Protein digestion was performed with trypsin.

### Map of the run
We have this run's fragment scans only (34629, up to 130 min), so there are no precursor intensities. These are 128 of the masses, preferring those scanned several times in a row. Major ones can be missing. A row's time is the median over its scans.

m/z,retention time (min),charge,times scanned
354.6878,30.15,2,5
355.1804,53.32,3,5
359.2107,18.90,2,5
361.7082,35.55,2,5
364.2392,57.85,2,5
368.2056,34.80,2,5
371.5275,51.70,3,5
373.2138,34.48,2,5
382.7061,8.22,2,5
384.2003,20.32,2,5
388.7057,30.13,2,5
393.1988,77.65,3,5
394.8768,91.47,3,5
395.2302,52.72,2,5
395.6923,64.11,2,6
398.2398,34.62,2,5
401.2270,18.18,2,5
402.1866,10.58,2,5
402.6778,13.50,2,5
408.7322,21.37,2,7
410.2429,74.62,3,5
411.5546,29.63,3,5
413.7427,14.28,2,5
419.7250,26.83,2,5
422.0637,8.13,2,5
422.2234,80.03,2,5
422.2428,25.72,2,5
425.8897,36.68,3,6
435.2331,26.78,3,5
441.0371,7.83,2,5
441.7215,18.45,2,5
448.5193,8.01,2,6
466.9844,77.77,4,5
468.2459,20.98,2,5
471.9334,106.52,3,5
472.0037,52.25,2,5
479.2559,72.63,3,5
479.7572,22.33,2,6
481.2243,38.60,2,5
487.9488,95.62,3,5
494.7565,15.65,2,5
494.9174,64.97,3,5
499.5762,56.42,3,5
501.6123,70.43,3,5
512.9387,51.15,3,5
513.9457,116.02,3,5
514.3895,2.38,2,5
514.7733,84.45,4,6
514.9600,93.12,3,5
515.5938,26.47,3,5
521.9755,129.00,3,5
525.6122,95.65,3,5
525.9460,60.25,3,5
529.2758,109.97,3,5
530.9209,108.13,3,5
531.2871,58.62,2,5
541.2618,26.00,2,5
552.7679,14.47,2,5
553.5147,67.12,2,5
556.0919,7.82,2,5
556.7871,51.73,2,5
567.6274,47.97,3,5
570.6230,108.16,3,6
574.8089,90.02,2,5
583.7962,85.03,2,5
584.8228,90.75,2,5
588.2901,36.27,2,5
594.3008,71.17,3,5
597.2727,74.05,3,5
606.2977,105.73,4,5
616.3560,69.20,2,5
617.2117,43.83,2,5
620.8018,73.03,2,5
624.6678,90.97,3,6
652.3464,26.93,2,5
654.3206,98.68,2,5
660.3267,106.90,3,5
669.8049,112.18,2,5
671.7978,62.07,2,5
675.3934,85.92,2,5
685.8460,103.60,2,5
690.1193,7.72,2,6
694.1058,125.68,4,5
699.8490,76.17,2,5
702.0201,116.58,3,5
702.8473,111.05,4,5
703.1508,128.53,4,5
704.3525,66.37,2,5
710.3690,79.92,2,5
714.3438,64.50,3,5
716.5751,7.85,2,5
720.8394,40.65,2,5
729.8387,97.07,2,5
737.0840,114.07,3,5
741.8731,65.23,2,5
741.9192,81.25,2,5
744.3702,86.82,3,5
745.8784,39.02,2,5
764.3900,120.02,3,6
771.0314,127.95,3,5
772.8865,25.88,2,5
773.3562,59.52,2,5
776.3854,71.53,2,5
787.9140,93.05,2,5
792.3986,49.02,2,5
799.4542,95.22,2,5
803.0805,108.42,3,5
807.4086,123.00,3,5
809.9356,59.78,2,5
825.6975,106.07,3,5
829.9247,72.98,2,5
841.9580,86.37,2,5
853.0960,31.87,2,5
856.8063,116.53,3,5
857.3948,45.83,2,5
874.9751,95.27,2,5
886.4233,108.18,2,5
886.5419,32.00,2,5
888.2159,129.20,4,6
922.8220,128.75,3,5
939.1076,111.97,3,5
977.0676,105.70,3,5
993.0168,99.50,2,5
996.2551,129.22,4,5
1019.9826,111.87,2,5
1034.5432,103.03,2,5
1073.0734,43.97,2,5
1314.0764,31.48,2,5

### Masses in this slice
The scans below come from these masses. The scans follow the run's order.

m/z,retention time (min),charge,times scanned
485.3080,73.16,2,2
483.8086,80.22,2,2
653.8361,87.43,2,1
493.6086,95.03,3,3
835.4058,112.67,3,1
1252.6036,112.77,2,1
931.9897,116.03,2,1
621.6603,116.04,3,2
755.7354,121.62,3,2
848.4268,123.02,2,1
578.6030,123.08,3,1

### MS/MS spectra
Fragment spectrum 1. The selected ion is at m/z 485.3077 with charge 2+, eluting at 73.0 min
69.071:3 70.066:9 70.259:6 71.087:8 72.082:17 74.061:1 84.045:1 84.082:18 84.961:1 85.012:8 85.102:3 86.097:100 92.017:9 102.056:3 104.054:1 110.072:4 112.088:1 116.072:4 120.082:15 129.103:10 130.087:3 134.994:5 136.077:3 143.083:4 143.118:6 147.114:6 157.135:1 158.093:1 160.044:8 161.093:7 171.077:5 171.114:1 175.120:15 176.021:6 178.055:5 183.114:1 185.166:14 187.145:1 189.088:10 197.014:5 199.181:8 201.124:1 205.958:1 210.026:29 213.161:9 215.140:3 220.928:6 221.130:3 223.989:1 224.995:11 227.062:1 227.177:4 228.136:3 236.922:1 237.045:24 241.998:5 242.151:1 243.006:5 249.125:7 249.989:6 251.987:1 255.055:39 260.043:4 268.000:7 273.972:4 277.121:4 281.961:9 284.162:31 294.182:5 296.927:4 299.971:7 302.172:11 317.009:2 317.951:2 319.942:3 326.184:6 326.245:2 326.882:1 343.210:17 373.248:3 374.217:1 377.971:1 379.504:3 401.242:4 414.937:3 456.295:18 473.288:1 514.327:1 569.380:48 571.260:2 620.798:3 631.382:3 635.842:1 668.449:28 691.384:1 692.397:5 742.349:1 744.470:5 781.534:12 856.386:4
Fragment annotation: 175.120 y1 +R | 343.210 y3 +PA | 456.295 y4 +I | 569.380 y5 +L | 668.449 y6 +V | 781.534 y7 +L | 189.088 b2 +ST | 302.172 b3 +L | 401.242 b4 +V | 514.327 b5 +L | 158.093 y1-NH3 | 326.184 y3-NH3 | 171.077 b2-H2O | 284.162 b3-H2O | 161.093 a2 | 373.248 a4 | 185.166 internal LV-CO | 187.145 internal TL-CO | 199.181 internal LI-CO | 213.161 internal LV | 215.140 internal TL | 227.177 internal LI | 326.245 internal LVL | 70.066 immonium P | 72.082 immonium V | 74.061 immonium T | 86.097 immonium L/I | 112.088 immonium R-NH3
Assignment: STLVLIPAR (very strong)

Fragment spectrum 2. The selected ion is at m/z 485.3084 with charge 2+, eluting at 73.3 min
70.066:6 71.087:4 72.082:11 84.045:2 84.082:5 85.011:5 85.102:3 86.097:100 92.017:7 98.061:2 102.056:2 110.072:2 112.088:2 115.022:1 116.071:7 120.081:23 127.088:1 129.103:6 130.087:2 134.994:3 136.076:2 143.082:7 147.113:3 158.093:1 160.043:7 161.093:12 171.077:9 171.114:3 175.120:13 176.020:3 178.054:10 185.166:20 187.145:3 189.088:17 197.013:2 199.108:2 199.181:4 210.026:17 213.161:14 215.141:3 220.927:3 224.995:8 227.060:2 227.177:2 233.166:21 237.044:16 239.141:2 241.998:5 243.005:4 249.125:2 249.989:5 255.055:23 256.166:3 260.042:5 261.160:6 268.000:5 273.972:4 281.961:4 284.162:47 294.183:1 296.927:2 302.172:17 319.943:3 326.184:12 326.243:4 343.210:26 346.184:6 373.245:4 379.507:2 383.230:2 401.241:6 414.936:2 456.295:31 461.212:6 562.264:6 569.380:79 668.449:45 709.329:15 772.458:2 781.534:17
The same precursor as scan 1 and at about the same time. Recurring here: scan 1's b3, b4, y1, y3, y4, y5, y6 and y7.
Fragment annotation: 175.120 y1 +R | 343.210 y3 +PA | 456.295 y4 +I | 569.380 y5 +L | 668.449 y6 +V | 781.534 y7 +L | 189.088 b2 +ST | 302.172 b3 +L | 401.241 b4 +V | 158.093 y1-NH3 | 326.184 y3-NH3 | 171.077 b2-H2O | 284.162 b3-H2O | 383.230 b4-H2O | 161.093 a2 | 373.245 a4 | 185.166 internal LV-CO | 187.145 internal TL-CO | 199.181 internal LI-CO | 213.161 internal LV | 215.141 internal TL | 227.177 internal LI | 326.243 internal LVL | 70.066 immonium P | 72.082 immonium V | 86.097 immonium L/I | 112.088 immonium R-NH3
Assignment: STLVLIPAR (very strong)

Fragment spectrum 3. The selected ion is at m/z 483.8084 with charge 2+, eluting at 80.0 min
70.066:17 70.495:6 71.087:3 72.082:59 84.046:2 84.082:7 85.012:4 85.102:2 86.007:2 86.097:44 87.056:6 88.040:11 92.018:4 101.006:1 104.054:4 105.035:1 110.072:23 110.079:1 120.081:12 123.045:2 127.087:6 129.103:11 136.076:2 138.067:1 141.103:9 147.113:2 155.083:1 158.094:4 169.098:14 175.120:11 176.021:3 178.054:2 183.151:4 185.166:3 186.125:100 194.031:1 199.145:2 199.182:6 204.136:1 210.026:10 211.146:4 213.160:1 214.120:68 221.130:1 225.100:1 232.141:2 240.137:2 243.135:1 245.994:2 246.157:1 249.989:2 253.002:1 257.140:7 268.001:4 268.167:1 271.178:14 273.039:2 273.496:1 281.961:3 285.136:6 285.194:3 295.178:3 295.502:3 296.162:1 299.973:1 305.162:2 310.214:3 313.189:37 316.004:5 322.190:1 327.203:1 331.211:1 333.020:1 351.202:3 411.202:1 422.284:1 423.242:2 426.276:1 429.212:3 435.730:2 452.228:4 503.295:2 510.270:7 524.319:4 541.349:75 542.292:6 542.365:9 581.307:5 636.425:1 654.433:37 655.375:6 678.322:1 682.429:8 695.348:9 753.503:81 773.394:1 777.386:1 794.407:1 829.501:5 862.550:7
Fragment annotation: 175.120 y1 +R | 232.141 y2 +G | 331.211 y3 +V | 541.349 y5 +PI | 271.178 y5(2+) | 654.433 y6 +L | 753.503 y7 +V | 214.120 b2 +NV | 313.189 b3 +V | 426.276 b4 +L | 158.094 y1-NH3 | 524.319 y5-NH3 | 295.178 b3-H2O | 296.162 b3-NH3 | 87.056 a1 | 186.125 a2 | 285.194 a3 | 183.151 internal LP-CO | 185.166 internal VL-CO | 199.145 internal VV | 211.146 internal LP | 213.160 internal VL | 310.214 internal VLP | 70.066 immonium P | 72.082 immonium V | 86.097 immonium L/I
Assignment: NVVLPIVGR (very strong)

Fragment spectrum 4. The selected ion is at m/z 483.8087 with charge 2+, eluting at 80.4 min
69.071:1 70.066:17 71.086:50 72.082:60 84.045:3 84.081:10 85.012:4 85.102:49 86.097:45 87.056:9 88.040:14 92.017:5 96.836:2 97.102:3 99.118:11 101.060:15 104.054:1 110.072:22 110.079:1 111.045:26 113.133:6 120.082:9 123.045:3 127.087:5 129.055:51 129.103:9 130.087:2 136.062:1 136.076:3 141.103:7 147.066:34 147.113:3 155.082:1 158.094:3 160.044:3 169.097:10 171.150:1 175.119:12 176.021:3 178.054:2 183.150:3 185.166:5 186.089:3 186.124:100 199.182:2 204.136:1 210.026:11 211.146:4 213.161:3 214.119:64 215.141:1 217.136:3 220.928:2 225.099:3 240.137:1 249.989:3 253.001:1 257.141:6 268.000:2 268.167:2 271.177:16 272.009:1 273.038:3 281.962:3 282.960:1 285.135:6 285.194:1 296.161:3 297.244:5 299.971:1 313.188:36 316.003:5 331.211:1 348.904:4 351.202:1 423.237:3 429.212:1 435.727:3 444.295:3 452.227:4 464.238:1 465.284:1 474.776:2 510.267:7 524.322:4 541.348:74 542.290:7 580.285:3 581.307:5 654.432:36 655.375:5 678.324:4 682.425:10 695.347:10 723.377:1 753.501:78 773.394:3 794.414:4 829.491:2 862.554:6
Same precursor as scan 3 and at about the same time. Recurring here: scan 3's b2, b3, y1, y3, y5, y5(2+), y6 and y7.
Fragment annotation: 175.119 y1 +R | 331.211 y3 +VG | 444.295 y4 +I | 541.348 y5 +P | 271.177 y5(2+) | 654.432 y6 +L | 753.501 y7 +V | 214.119 b2 +NV | 313.188 b3 +V | 158.094 y1-NH3 | 524.322 y5-NH3 | 296.161 b3-NH3 | 87.056 a1 | 186.124 a2 | 285.194 a3 | 183.150 internal LP-CO | 185.166 internal VL-CO | 211.146 internal LP | 213.161 internal VL | 70.066 immonium P | 72.082 immonium V | 86.097 immonium L/I
Assignment: NVVLPIVGR (very strong)
Likely also present: KQGDILVNASTFR (3+, m/z 483.60): 423.237 y3 | 429.212 b4 | 510.267 y4 | 581.307 y5 | 655.375 b6 | 695.347 y6 | 794.414 y7

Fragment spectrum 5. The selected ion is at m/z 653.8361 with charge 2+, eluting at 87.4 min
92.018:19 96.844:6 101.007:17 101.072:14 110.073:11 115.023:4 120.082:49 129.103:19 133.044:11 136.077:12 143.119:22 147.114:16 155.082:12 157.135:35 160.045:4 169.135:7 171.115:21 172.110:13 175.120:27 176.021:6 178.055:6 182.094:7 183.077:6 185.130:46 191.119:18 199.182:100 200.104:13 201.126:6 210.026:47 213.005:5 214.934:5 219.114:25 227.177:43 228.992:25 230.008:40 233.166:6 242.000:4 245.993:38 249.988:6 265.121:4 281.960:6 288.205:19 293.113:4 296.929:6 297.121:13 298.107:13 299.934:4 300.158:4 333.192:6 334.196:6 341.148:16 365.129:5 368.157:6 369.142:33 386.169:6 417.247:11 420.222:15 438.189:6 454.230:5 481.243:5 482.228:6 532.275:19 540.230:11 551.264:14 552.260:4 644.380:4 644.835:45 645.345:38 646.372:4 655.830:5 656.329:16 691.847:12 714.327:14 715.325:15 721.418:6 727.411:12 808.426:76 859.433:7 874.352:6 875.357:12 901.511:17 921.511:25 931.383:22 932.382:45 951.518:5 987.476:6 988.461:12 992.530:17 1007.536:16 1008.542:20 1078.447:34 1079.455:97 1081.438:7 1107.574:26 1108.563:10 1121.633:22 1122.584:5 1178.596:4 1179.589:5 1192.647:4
Fragment annotation: 175.120 y1 +R | 288.205 y2 +I | 417.247 y3 +E | 532.275 y4 +D | 808.426 y6 +YL | 921.511 y7 +I | 992.530 y8 +A | 1107.574 y9 +D | 1178.596 y10 +A | 200.104 b2 +QA | 386.169 b4 +DA | 182.094 b2-H2O | 183.077 b2-NH3 | 297.121 b3-H2O | 298.107 b3-NH3 | 368.157 b4-H2O | 369.142 b4-NH3 | 481.243 b5-H2O | 482.228 b5-NH3 | 101.072 a1 | 172.110 a2 | 644.835 p-H2O(2+) | 300.158 internal DAI | 136.077 immonium Y | 1179.589 y10 M+1
Assignment: QADAIYLDEIR (very strong)

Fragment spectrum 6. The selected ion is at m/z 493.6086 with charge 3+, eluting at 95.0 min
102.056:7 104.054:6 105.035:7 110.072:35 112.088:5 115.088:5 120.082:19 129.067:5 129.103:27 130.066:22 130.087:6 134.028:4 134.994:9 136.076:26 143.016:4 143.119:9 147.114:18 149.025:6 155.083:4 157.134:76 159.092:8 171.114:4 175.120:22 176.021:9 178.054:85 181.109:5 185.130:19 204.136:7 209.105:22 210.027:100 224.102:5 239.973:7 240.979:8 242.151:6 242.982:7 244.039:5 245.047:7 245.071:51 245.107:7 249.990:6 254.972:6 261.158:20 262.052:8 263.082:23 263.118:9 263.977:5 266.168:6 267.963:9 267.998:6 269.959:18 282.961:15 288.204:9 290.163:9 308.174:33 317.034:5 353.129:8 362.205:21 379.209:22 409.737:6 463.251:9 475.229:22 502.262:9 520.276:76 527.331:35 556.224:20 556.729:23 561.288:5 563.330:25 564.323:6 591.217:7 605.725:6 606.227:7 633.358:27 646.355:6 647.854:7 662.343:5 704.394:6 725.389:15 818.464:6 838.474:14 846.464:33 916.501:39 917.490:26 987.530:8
Fragment annotation: 147.114 y1 +K | 204.136 y2 +G | 261.158 y3 +G | 362.205 y4 +T | 463.251 y5 +T | 520.276 y6 +G | 633.358 y7 +I | 916.501 y9 +PW | 987.530 y10 +A | 647.854 y13(2+) +GIH | 704.394 y14(2+) +L | 185.130 b2 +AL | 242.151 b3 +G | 563.330 b6 +IHA | 846.464 b8 +PW | 129.103 y1-H2O | 130.087 y1-NH3 | 502.262 y6-H2O | 308.174 y7-H2O(2+) | 157.134 a2 | 379.209 internal GIHA | 110.072 immonium H | 159.092 immonium W
Assignment: ALGIHAPWIGTTGGK (very strong)

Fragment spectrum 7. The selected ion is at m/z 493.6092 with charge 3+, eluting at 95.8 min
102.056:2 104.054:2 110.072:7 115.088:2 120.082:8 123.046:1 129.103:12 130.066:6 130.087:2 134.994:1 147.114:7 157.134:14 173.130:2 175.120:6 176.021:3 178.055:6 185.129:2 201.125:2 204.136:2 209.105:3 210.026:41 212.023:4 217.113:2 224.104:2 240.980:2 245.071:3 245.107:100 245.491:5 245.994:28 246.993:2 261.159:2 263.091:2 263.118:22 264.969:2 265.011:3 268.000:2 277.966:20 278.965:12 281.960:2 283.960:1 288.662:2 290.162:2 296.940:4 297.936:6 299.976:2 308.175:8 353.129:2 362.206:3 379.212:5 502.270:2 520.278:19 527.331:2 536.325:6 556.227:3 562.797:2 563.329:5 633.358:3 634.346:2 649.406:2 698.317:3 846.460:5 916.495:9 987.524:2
The same precursor as scan 6. Recurring here: that scan's y1, y2, y3, y4, y6, y7, y9 and y10.
Fragment annotation: 147.114 y1 +K | 204.136 y2 +G | 261.159 y3 +G | 362.206 y4 +T | 520.278 y6 +GT | 633.358 y7 +I | 916.495 y9 +PW | 987.524 y10 +A | 562.797 y11(2+) +H | 185.129 b2 +AL | 563.329 b6 | 846.460 b8 +PW | 129.103 y1-H2O | 130.087 y1-NH3 | 502.270 y6-H2O | 308.175 y7-H2O(2+) | 157.134 a2 | 379.212 internal GIHA | 110.072 immonium H
Assignment: ALGIHAPWIGTTGGK (very strong)

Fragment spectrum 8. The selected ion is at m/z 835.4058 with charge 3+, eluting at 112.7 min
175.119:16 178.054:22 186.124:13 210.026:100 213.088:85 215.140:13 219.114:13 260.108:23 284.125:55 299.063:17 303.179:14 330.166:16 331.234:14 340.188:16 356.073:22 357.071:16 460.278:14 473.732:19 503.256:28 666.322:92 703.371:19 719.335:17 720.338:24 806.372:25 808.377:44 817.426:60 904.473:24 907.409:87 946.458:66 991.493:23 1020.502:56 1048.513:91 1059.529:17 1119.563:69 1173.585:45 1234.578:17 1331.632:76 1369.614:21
Fragment annotation: 331.234 y3 +AIK | 460.278 y4 +E | 817.426 y7 +DEI | 904.473 y8 +S | 991.493 y9 +S | 1048.513 y10 +G | 1119.563 y11 +A | 1234.578 y12 +D | 1331.632 y13 +P | 666.322 y13(2+) | 503.256 b4 | 703.371 b6 +TV | 946.458 b8 +NE | 1059.529 b9 +L | 1173.585 b10 +N | 213.088 internal PD | 215.140 internal IT | 284.125 internal PDA | 340.188 internal PEI
Assignment: YPEITVNELNPDAGSSDEIEAIK (very strong)

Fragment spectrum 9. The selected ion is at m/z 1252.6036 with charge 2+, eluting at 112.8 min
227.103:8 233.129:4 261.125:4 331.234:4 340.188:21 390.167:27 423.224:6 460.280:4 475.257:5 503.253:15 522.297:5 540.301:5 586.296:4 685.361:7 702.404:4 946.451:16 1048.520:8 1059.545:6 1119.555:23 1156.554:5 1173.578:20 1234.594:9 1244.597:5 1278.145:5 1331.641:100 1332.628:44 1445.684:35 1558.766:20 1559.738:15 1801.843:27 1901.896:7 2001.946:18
The same neutral mass as scan 8, in a different charge state and at about the same time. Shared peaks include scan 8's b9, b10, y3, y4, y10, y11, y12 and y13.
Fragment annotation: 331.234 y3 +AIK | 460.280 y4 +E | 702.404 y6 +EI | 1048.520 y10 | 1119.555 y11 +A | 1234.594 y12 +D | 1331.641 y13 +P | 1445.684 y14 +N | 1558.766 y15 +L | 1801.843 y17 +NE | 2001.946 y19 +TV | 261.125 b2 +YP | 390.167 b3 +E | 503.253 b4 +I | 946.451 b8 | 1059.545 b9 +L | 1173.578 b10 +N | 586.296 b5-H2O | 685.361 b6-H2O | 1156.554 b10-NH3 | 233.129 a2 | 475.257 a4 | 227.103 internal PE | 340.188 internal PEI | 540.301 internal PEITV
Assignment: YPEITVNELNPDAGSSDEIEAIK (very strong)

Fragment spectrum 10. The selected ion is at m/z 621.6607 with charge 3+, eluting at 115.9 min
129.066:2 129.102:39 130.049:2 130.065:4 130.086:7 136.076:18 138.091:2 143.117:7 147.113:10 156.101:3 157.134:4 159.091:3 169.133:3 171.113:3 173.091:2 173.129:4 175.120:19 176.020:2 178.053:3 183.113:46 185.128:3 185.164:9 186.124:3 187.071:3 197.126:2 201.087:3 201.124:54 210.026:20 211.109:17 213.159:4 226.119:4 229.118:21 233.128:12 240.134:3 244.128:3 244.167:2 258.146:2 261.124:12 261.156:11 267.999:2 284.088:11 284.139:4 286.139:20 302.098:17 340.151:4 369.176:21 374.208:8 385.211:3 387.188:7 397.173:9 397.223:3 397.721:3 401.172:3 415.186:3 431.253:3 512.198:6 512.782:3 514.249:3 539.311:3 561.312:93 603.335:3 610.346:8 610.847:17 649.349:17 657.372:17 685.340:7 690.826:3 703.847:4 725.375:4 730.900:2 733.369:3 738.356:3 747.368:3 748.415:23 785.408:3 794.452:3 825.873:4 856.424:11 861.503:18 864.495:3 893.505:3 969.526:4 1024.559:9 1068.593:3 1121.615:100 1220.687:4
Fragment annotation: 175.120 y1 +R | 649.349 y5 | 748.415 y6 +V | 861.503 y7 +L | 431.253 y7(2+) | 1024.559 y8 +Y | 512.782 y8(2+) | 1121.615 y9 +P | 561.312 y9(2+) | 1220.687 y10 +V | 610.847 y10(2+) | 229.118 b2 +EV | 415.186 b4 +EG | 211.109 b2-H2O | 340.151 b3-H2O | 397.173 b4-H2O | 512.198 b5-H2O | 201.124 a2 | 387.188 a4 | 185.164 internal IV-CO | 187.071 internal EG | 213.159 internal IV | 233.128 internal PY-CO | 261.124 internal PY | 284.088 internal EGD-H2O | 286.139 internal VEG | 302.098 internal EGD | 374.208 internal PYL | 385.211 internal GDIV | 136.076 immonium Y
Assignment: EVEGDIVPYLVNMTKR (very strong)

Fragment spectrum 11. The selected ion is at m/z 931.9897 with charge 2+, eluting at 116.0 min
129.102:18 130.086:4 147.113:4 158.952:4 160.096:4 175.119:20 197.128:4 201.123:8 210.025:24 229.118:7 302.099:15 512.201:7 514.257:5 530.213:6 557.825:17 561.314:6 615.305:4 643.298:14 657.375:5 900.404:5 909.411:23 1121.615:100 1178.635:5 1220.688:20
The same neutral mass as scan 10, in a different charge state and at about the same time. Recurring here: scan 10's b2, y1, y9, y9(2+) and y10.
Fragment annotation: 175.119 y1 +R | 1121.615 y9 | 561.314 y9(2+) | 1220.688 y10 +V | 229.118 b2 +EV | 530.213 b5 +EGD | 643.298 b6 +I | 512.201 b5-H2O | 201.123 a2 | 615.305 a6 | 197.128 internal VP | 302.099 internal EGD
Assignment: EVEGDIVPYLVNMTKR (strong)

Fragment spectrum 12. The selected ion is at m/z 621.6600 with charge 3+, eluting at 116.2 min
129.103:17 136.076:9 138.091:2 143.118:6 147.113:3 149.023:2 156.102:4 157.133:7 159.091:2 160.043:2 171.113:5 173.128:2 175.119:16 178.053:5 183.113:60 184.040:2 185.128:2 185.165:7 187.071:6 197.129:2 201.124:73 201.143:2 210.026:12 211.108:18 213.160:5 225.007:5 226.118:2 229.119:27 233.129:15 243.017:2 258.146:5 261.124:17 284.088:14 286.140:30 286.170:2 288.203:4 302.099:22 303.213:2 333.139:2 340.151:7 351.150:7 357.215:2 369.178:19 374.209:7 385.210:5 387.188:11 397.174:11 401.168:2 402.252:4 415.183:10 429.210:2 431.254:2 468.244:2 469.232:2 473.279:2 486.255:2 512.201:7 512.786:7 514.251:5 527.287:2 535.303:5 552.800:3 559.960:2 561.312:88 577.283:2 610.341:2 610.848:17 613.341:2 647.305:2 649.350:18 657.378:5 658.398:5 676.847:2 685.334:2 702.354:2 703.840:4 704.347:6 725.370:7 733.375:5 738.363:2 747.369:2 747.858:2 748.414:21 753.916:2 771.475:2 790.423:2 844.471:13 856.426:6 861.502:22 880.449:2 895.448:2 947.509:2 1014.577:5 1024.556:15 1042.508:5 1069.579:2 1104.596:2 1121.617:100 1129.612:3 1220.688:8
Same precursor as scan 10 and at about the same time. Recurring here: scan 10's y7, y7(2+), y8, y8(2+), y9, y9(2+), y10 and y10(2+).
Fragment annotation: 175.119 y1 +R | 303.213 y2 +K | 535.303 y4 +MT | 649.350 y5 +N | 748.414 y6 +V | 861.502 y7 +L | 431.254 y7(2+) | 1024.556 y8 +Y | 512.786 y8(2+) | 1121.617 y9 +P | 561.312 y9(2+) | 1220.688 y10 +V | 610.848 y10(2+) | 229.119 b2 +EV | 415.183 b4 +EG | 844.471 y7-NH3 | 1104.596 y9-NH3 | 552.800 y9-NH3(2+) | 211.108 b2-H2O | 340.151 b3-H2O | 397.174 b4-H2O | 512.201 b5-H2O | 201.124 a2 | 387.188 a4 | 185.165 internal IV-CO | 187.071 internal EG | 197.129 internal VP | 213.160 internal IV | 233.129 internal PY-CO | 261.124 internal PY | 284.088 internal EGD-H2O | 286.140 internal VEG | 302.099 internal EGD | 374.209 internal PYL | 385.210 internal GDIV | 401.168 internal VEGD | 473.279 internal IVPY | 136.076 immonium Y
Assignment: EVEGDIVPYLVNMTKR (very strong)

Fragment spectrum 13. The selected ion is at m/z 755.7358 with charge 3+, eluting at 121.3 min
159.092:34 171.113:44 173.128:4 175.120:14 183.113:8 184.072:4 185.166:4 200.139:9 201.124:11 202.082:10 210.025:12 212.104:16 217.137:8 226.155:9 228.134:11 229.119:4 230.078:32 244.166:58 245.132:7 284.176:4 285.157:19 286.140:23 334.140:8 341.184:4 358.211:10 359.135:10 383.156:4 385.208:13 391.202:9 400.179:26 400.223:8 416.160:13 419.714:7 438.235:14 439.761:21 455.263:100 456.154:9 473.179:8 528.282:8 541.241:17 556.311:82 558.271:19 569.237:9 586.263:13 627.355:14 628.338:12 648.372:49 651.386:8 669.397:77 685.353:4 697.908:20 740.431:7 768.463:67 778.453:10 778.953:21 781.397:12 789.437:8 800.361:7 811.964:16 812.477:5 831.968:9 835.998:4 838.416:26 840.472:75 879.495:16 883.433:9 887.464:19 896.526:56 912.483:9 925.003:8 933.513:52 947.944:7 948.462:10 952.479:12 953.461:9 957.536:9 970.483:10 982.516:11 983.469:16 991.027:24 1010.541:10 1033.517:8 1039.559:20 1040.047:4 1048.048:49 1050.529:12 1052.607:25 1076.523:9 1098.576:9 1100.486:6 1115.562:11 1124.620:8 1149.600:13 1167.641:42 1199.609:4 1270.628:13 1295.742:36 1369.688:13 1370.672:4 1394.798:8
Fragment annotation: 244.166 y2 +PK | 358.211 y3 +N | 455.263 y4 +P | 228.134 y4(2+) | 556.311 y5 +T | 669.397 y6 +I | 768.463 y7 +V | 896.526 y8 +Q | 1052.607 y10 +GV | 1167.641 y11 +D | 1295.742 y12 +K | 648.372 y12(2+) | 1394.798 y13 +V | 697.908 y13(2+) | 811.964 y15(2+) +DL | 840.472 y16(2+) +G | 933.513 y17(2+) +W | 991.027 y18(2+) +D | 1048.048 y19(2+) +N | 171.113 b2 +GI | 285.157 b3 +N | 400.179 b4 +D | 586.263 b5 +W | 1369.688 b13 | 226.155 y2-H2O | 341.184 y3-NH3 | 438.235 y4-NH3 | 651.386 y6-H2O | 879.495 y8-NH3 | 439.761 y8-H2O(2+) | 831.968 y16-NH3(2+) | 925.003 y17-NH3(2+) | 982.516 y18-NH3(2+) | 383.156 b4-NH3 | 569.237 b5-NH3 | 558.271 a5 | 201.124 internal DL-CO | 202.082 internal ND-CO | 212.104 internal PN | 229.119 internal DL | 230.078 internal ND | 286.140 internal GDL | 359.135 internal DWG | 385.208 internal GDLV | 400.223 internal VKDG | 416.160 internal NDW | 473.179 internal NDWG | 159.092 immonium W
Assignment: GINDWGDLVKDGVQVITPNPK (very strong)

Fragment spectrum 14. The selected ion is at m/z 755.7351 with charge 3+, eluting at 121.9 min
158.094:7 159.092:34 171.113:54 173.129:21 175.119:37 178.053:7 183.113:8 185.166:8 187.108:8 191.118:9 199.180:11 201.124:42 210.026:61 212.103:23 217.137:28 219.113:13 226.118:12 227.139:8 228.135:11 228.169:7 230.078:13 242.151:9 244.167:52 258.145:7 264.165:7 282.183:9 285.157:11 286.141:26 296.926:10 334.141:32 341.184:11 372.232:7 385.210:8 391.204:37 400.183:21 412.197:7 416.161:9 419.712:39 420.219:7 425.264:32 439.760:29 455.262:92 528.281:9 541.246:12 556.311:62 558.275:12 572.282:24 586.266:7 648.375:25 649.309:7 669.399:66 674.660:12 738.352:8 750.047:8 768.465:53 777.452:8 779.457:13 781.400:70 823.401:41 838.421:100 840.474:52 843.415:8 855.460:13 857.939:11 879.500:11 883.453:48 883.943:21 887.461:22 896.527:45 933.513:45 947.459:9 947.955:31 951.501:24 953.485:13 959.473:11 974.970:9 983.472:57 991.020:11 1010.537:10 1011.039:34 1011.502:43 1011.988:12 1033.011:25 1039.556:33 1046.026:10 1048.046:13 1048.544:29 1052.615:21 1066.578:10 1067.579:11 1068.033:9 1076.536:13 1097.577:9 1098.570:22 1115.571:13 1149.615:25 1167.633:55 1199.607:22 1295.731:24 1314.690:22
Same precursor as scan 13. The peaks in common include that scan's y10, y11, y12, y12(2+), y16(2+), y17(2+), y18(2+) and y19(2+).
Fragment annotation: 244.167 y2 +PK | 455.262 y4 +PN | 228.135 y4(2+) | 556.311 y5 +T | 669.399 y6 +I | 768.465 y7 +V | 896.527 y8 +Q | 1052.615 y10 +GV | 1167.633 y11 +D | 1295.731 y12 +K | 648.375 y12(2+) | 840.474 y16(2+) | 933.513 y17(2+) +W | 991.020 y18(2+) +D | 1048.046 y19(2+) +N | 171.113 b2 +GI | 285.157 b3 +N | 400.183 b4 +D | 586.266 b5 +W | 1098.570 b10 | 855.460 b16(2+) | 227.139 y2-NH3 | 341.184 y3-NH3 | 879.500 y8-NH3 | 439.760 y8-H2O(2+) | 1149.615 y11-H2O | 286.141 internal GDL | 385.210 internal GDLV | 416.161 internal NDW | 159.092 immonium W | 1048.544 y19(2+) M+1
Assignment: GINDWGDLVKDGVQVITPNPK (very strong)

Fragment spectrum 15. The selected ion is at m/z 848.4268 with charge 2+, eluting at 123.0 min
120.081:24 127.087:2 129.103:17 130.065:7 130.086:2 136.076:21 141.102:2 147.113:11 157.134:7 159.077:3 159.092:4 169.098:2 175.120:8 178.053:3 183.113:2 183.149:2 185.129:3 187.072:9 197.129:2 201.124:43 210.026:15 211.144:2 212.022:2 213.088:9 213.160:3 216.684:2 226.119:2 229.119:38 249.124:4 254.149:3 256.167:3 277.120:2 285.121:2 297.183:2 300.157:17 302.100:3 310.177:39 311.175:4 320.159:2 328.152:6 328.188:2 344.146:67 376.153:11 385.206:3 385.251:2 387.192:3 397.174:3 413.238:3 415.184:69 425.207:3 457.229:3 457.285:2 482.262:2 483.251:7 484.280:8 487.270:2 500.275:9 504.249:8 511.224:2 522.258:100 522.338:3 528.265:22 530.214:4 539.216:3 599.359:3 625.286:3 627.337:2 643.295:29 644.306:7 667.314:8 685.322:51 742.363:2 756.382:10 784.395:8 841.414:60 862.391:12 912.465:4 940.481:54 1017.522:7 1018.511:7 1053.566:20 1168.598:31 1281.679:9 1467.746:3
Fragment annotation: 147.113 y1 +K | 310.177 y2 +Y | 425.207 y3 +D | 522.258 y4 +P | 685.322 y5 +Y | 784.395 y6 +V | 841.414 y7 +G | 940.481 y8 +V | 1053.566 y9 +I | 1168.598 y10 +D | 1281.679 y11 +L | 1467.746 y13 +DA | 229.119 b2 +DL | 344.146 b3 +D | 415.184 b4 +A | 528.265 b5 +L | 643.295 b6 +D | 756.382 b7 +I | 912.465 b9 +VG | 129.103 y1-H2O | 130.086 y1-NH3 | 504.249 y4-H2O | 667.314 y5-H2O | 397.174 b4-H2O | 625.286 b6-H2O | 201.124 a2 | 387.192 a4 | 500.275 a5 | 157.134 internal AL-CO | 159.077 internal DA-CO | 185.129 internal AL | 187.072 internal DA | 213.088 internal PD | 213.160 internal IV | 256.167 internal VGV | 300.157 internal LDA | 320.159 internal GVY | 328.188 internal DIV | 376.153 internal YPD | 413.238 internal LDAL | 539.216 internal YPDY | 136.076 immonium Y
Assignment: DLDALDIVGVYPDYK (very strong)

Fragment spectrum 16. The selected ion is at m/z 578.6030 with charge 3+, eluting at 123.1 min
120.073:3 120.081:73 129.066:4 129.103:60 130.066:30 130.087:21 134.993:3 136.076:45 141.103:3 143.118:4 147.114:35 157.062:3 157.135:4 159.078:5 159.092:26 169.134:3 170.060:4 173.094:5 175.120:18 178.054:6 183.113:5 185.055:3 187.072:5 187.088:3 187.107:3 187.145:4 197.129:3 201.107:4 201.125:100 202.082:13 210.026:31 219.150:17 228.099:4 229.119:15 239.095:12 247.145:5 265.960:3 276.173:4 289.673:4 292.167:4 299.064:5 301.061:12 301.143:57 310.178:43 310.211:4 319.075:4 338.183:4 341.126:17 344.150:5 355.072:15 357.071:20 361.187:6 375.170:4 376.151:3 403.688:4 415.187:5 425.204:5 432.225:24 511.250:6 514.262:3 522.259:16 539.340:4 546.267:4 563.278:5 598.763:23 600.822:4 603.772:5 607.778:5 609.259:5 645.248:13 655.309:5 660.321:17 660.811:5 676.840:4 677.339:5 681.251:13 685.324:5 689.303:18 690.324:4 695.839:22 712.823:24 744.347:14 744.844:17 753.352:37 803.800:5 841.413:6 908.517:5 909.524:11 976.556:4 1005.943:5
Against scan 15, this peptide measures about 37.95 Da heavier. Shared peaks include that scan's b3, b4, y1, y2, y3, y4, y5 and y7. Moved by the same mass: scan 15's b6 to 681.251.
Fragment annotation: 147.114 y1 +K | 310.178 y2 +Y | 425.204 y3 +D | 522.259 y4 +P | 685.324 y5 +Y | 841.413 y7 +GV | 603.772 y10(2+) +D[+37.9469]IV | 660.321 y11(2+) +L | 695.839 y12(2+) +A | 753.352 y13(2+) +D | 229.119 b2 +DL | 344.150 b3 +D | 415.187 b4 +A | 681.251 b6 +LD[+37.9469] | 129.103 y1-H2O | 130.087 y1-NH3 | 292.167 y2-H2O | 744.347 y13-H2O(2+) | 744.844 y13-NH3(2+) | 201.125 a2 | 376.151 internal YPD | 136.076 immonium Y
Assignment: DLDALDIVGVYPDYK with a calcium ion in place of two protons (+37.947 Da); the site is not settled (strong)

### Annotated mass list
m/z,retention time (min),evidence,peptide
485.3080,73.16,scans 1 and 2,STLVLIPAR
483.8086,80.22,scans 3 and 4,NVVLPIVGR
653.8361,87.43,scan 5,QADAIYLDEIR
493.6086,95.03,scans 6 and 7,ALGIHAPWIGTTGGK
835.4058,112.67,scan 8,YPEITVNELNPDAGSSDEIEAIK
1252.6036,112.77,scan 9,YPEITVNELNPDAGSSDEIEAIK
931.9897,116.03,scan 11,EVEGDIVPYLVNMTKR
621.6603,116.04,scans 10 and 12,EVEGDIVPYLVNMTKR
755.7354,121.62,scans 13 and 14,GINDWGDLVKDGVQVITPNPK
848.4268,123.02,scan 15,DLDALDIVGVYPDYK
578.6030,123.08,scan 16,DLDALDIVGVYPDYK + a calcium ion in place of two protons (+37.947 Da) (site open)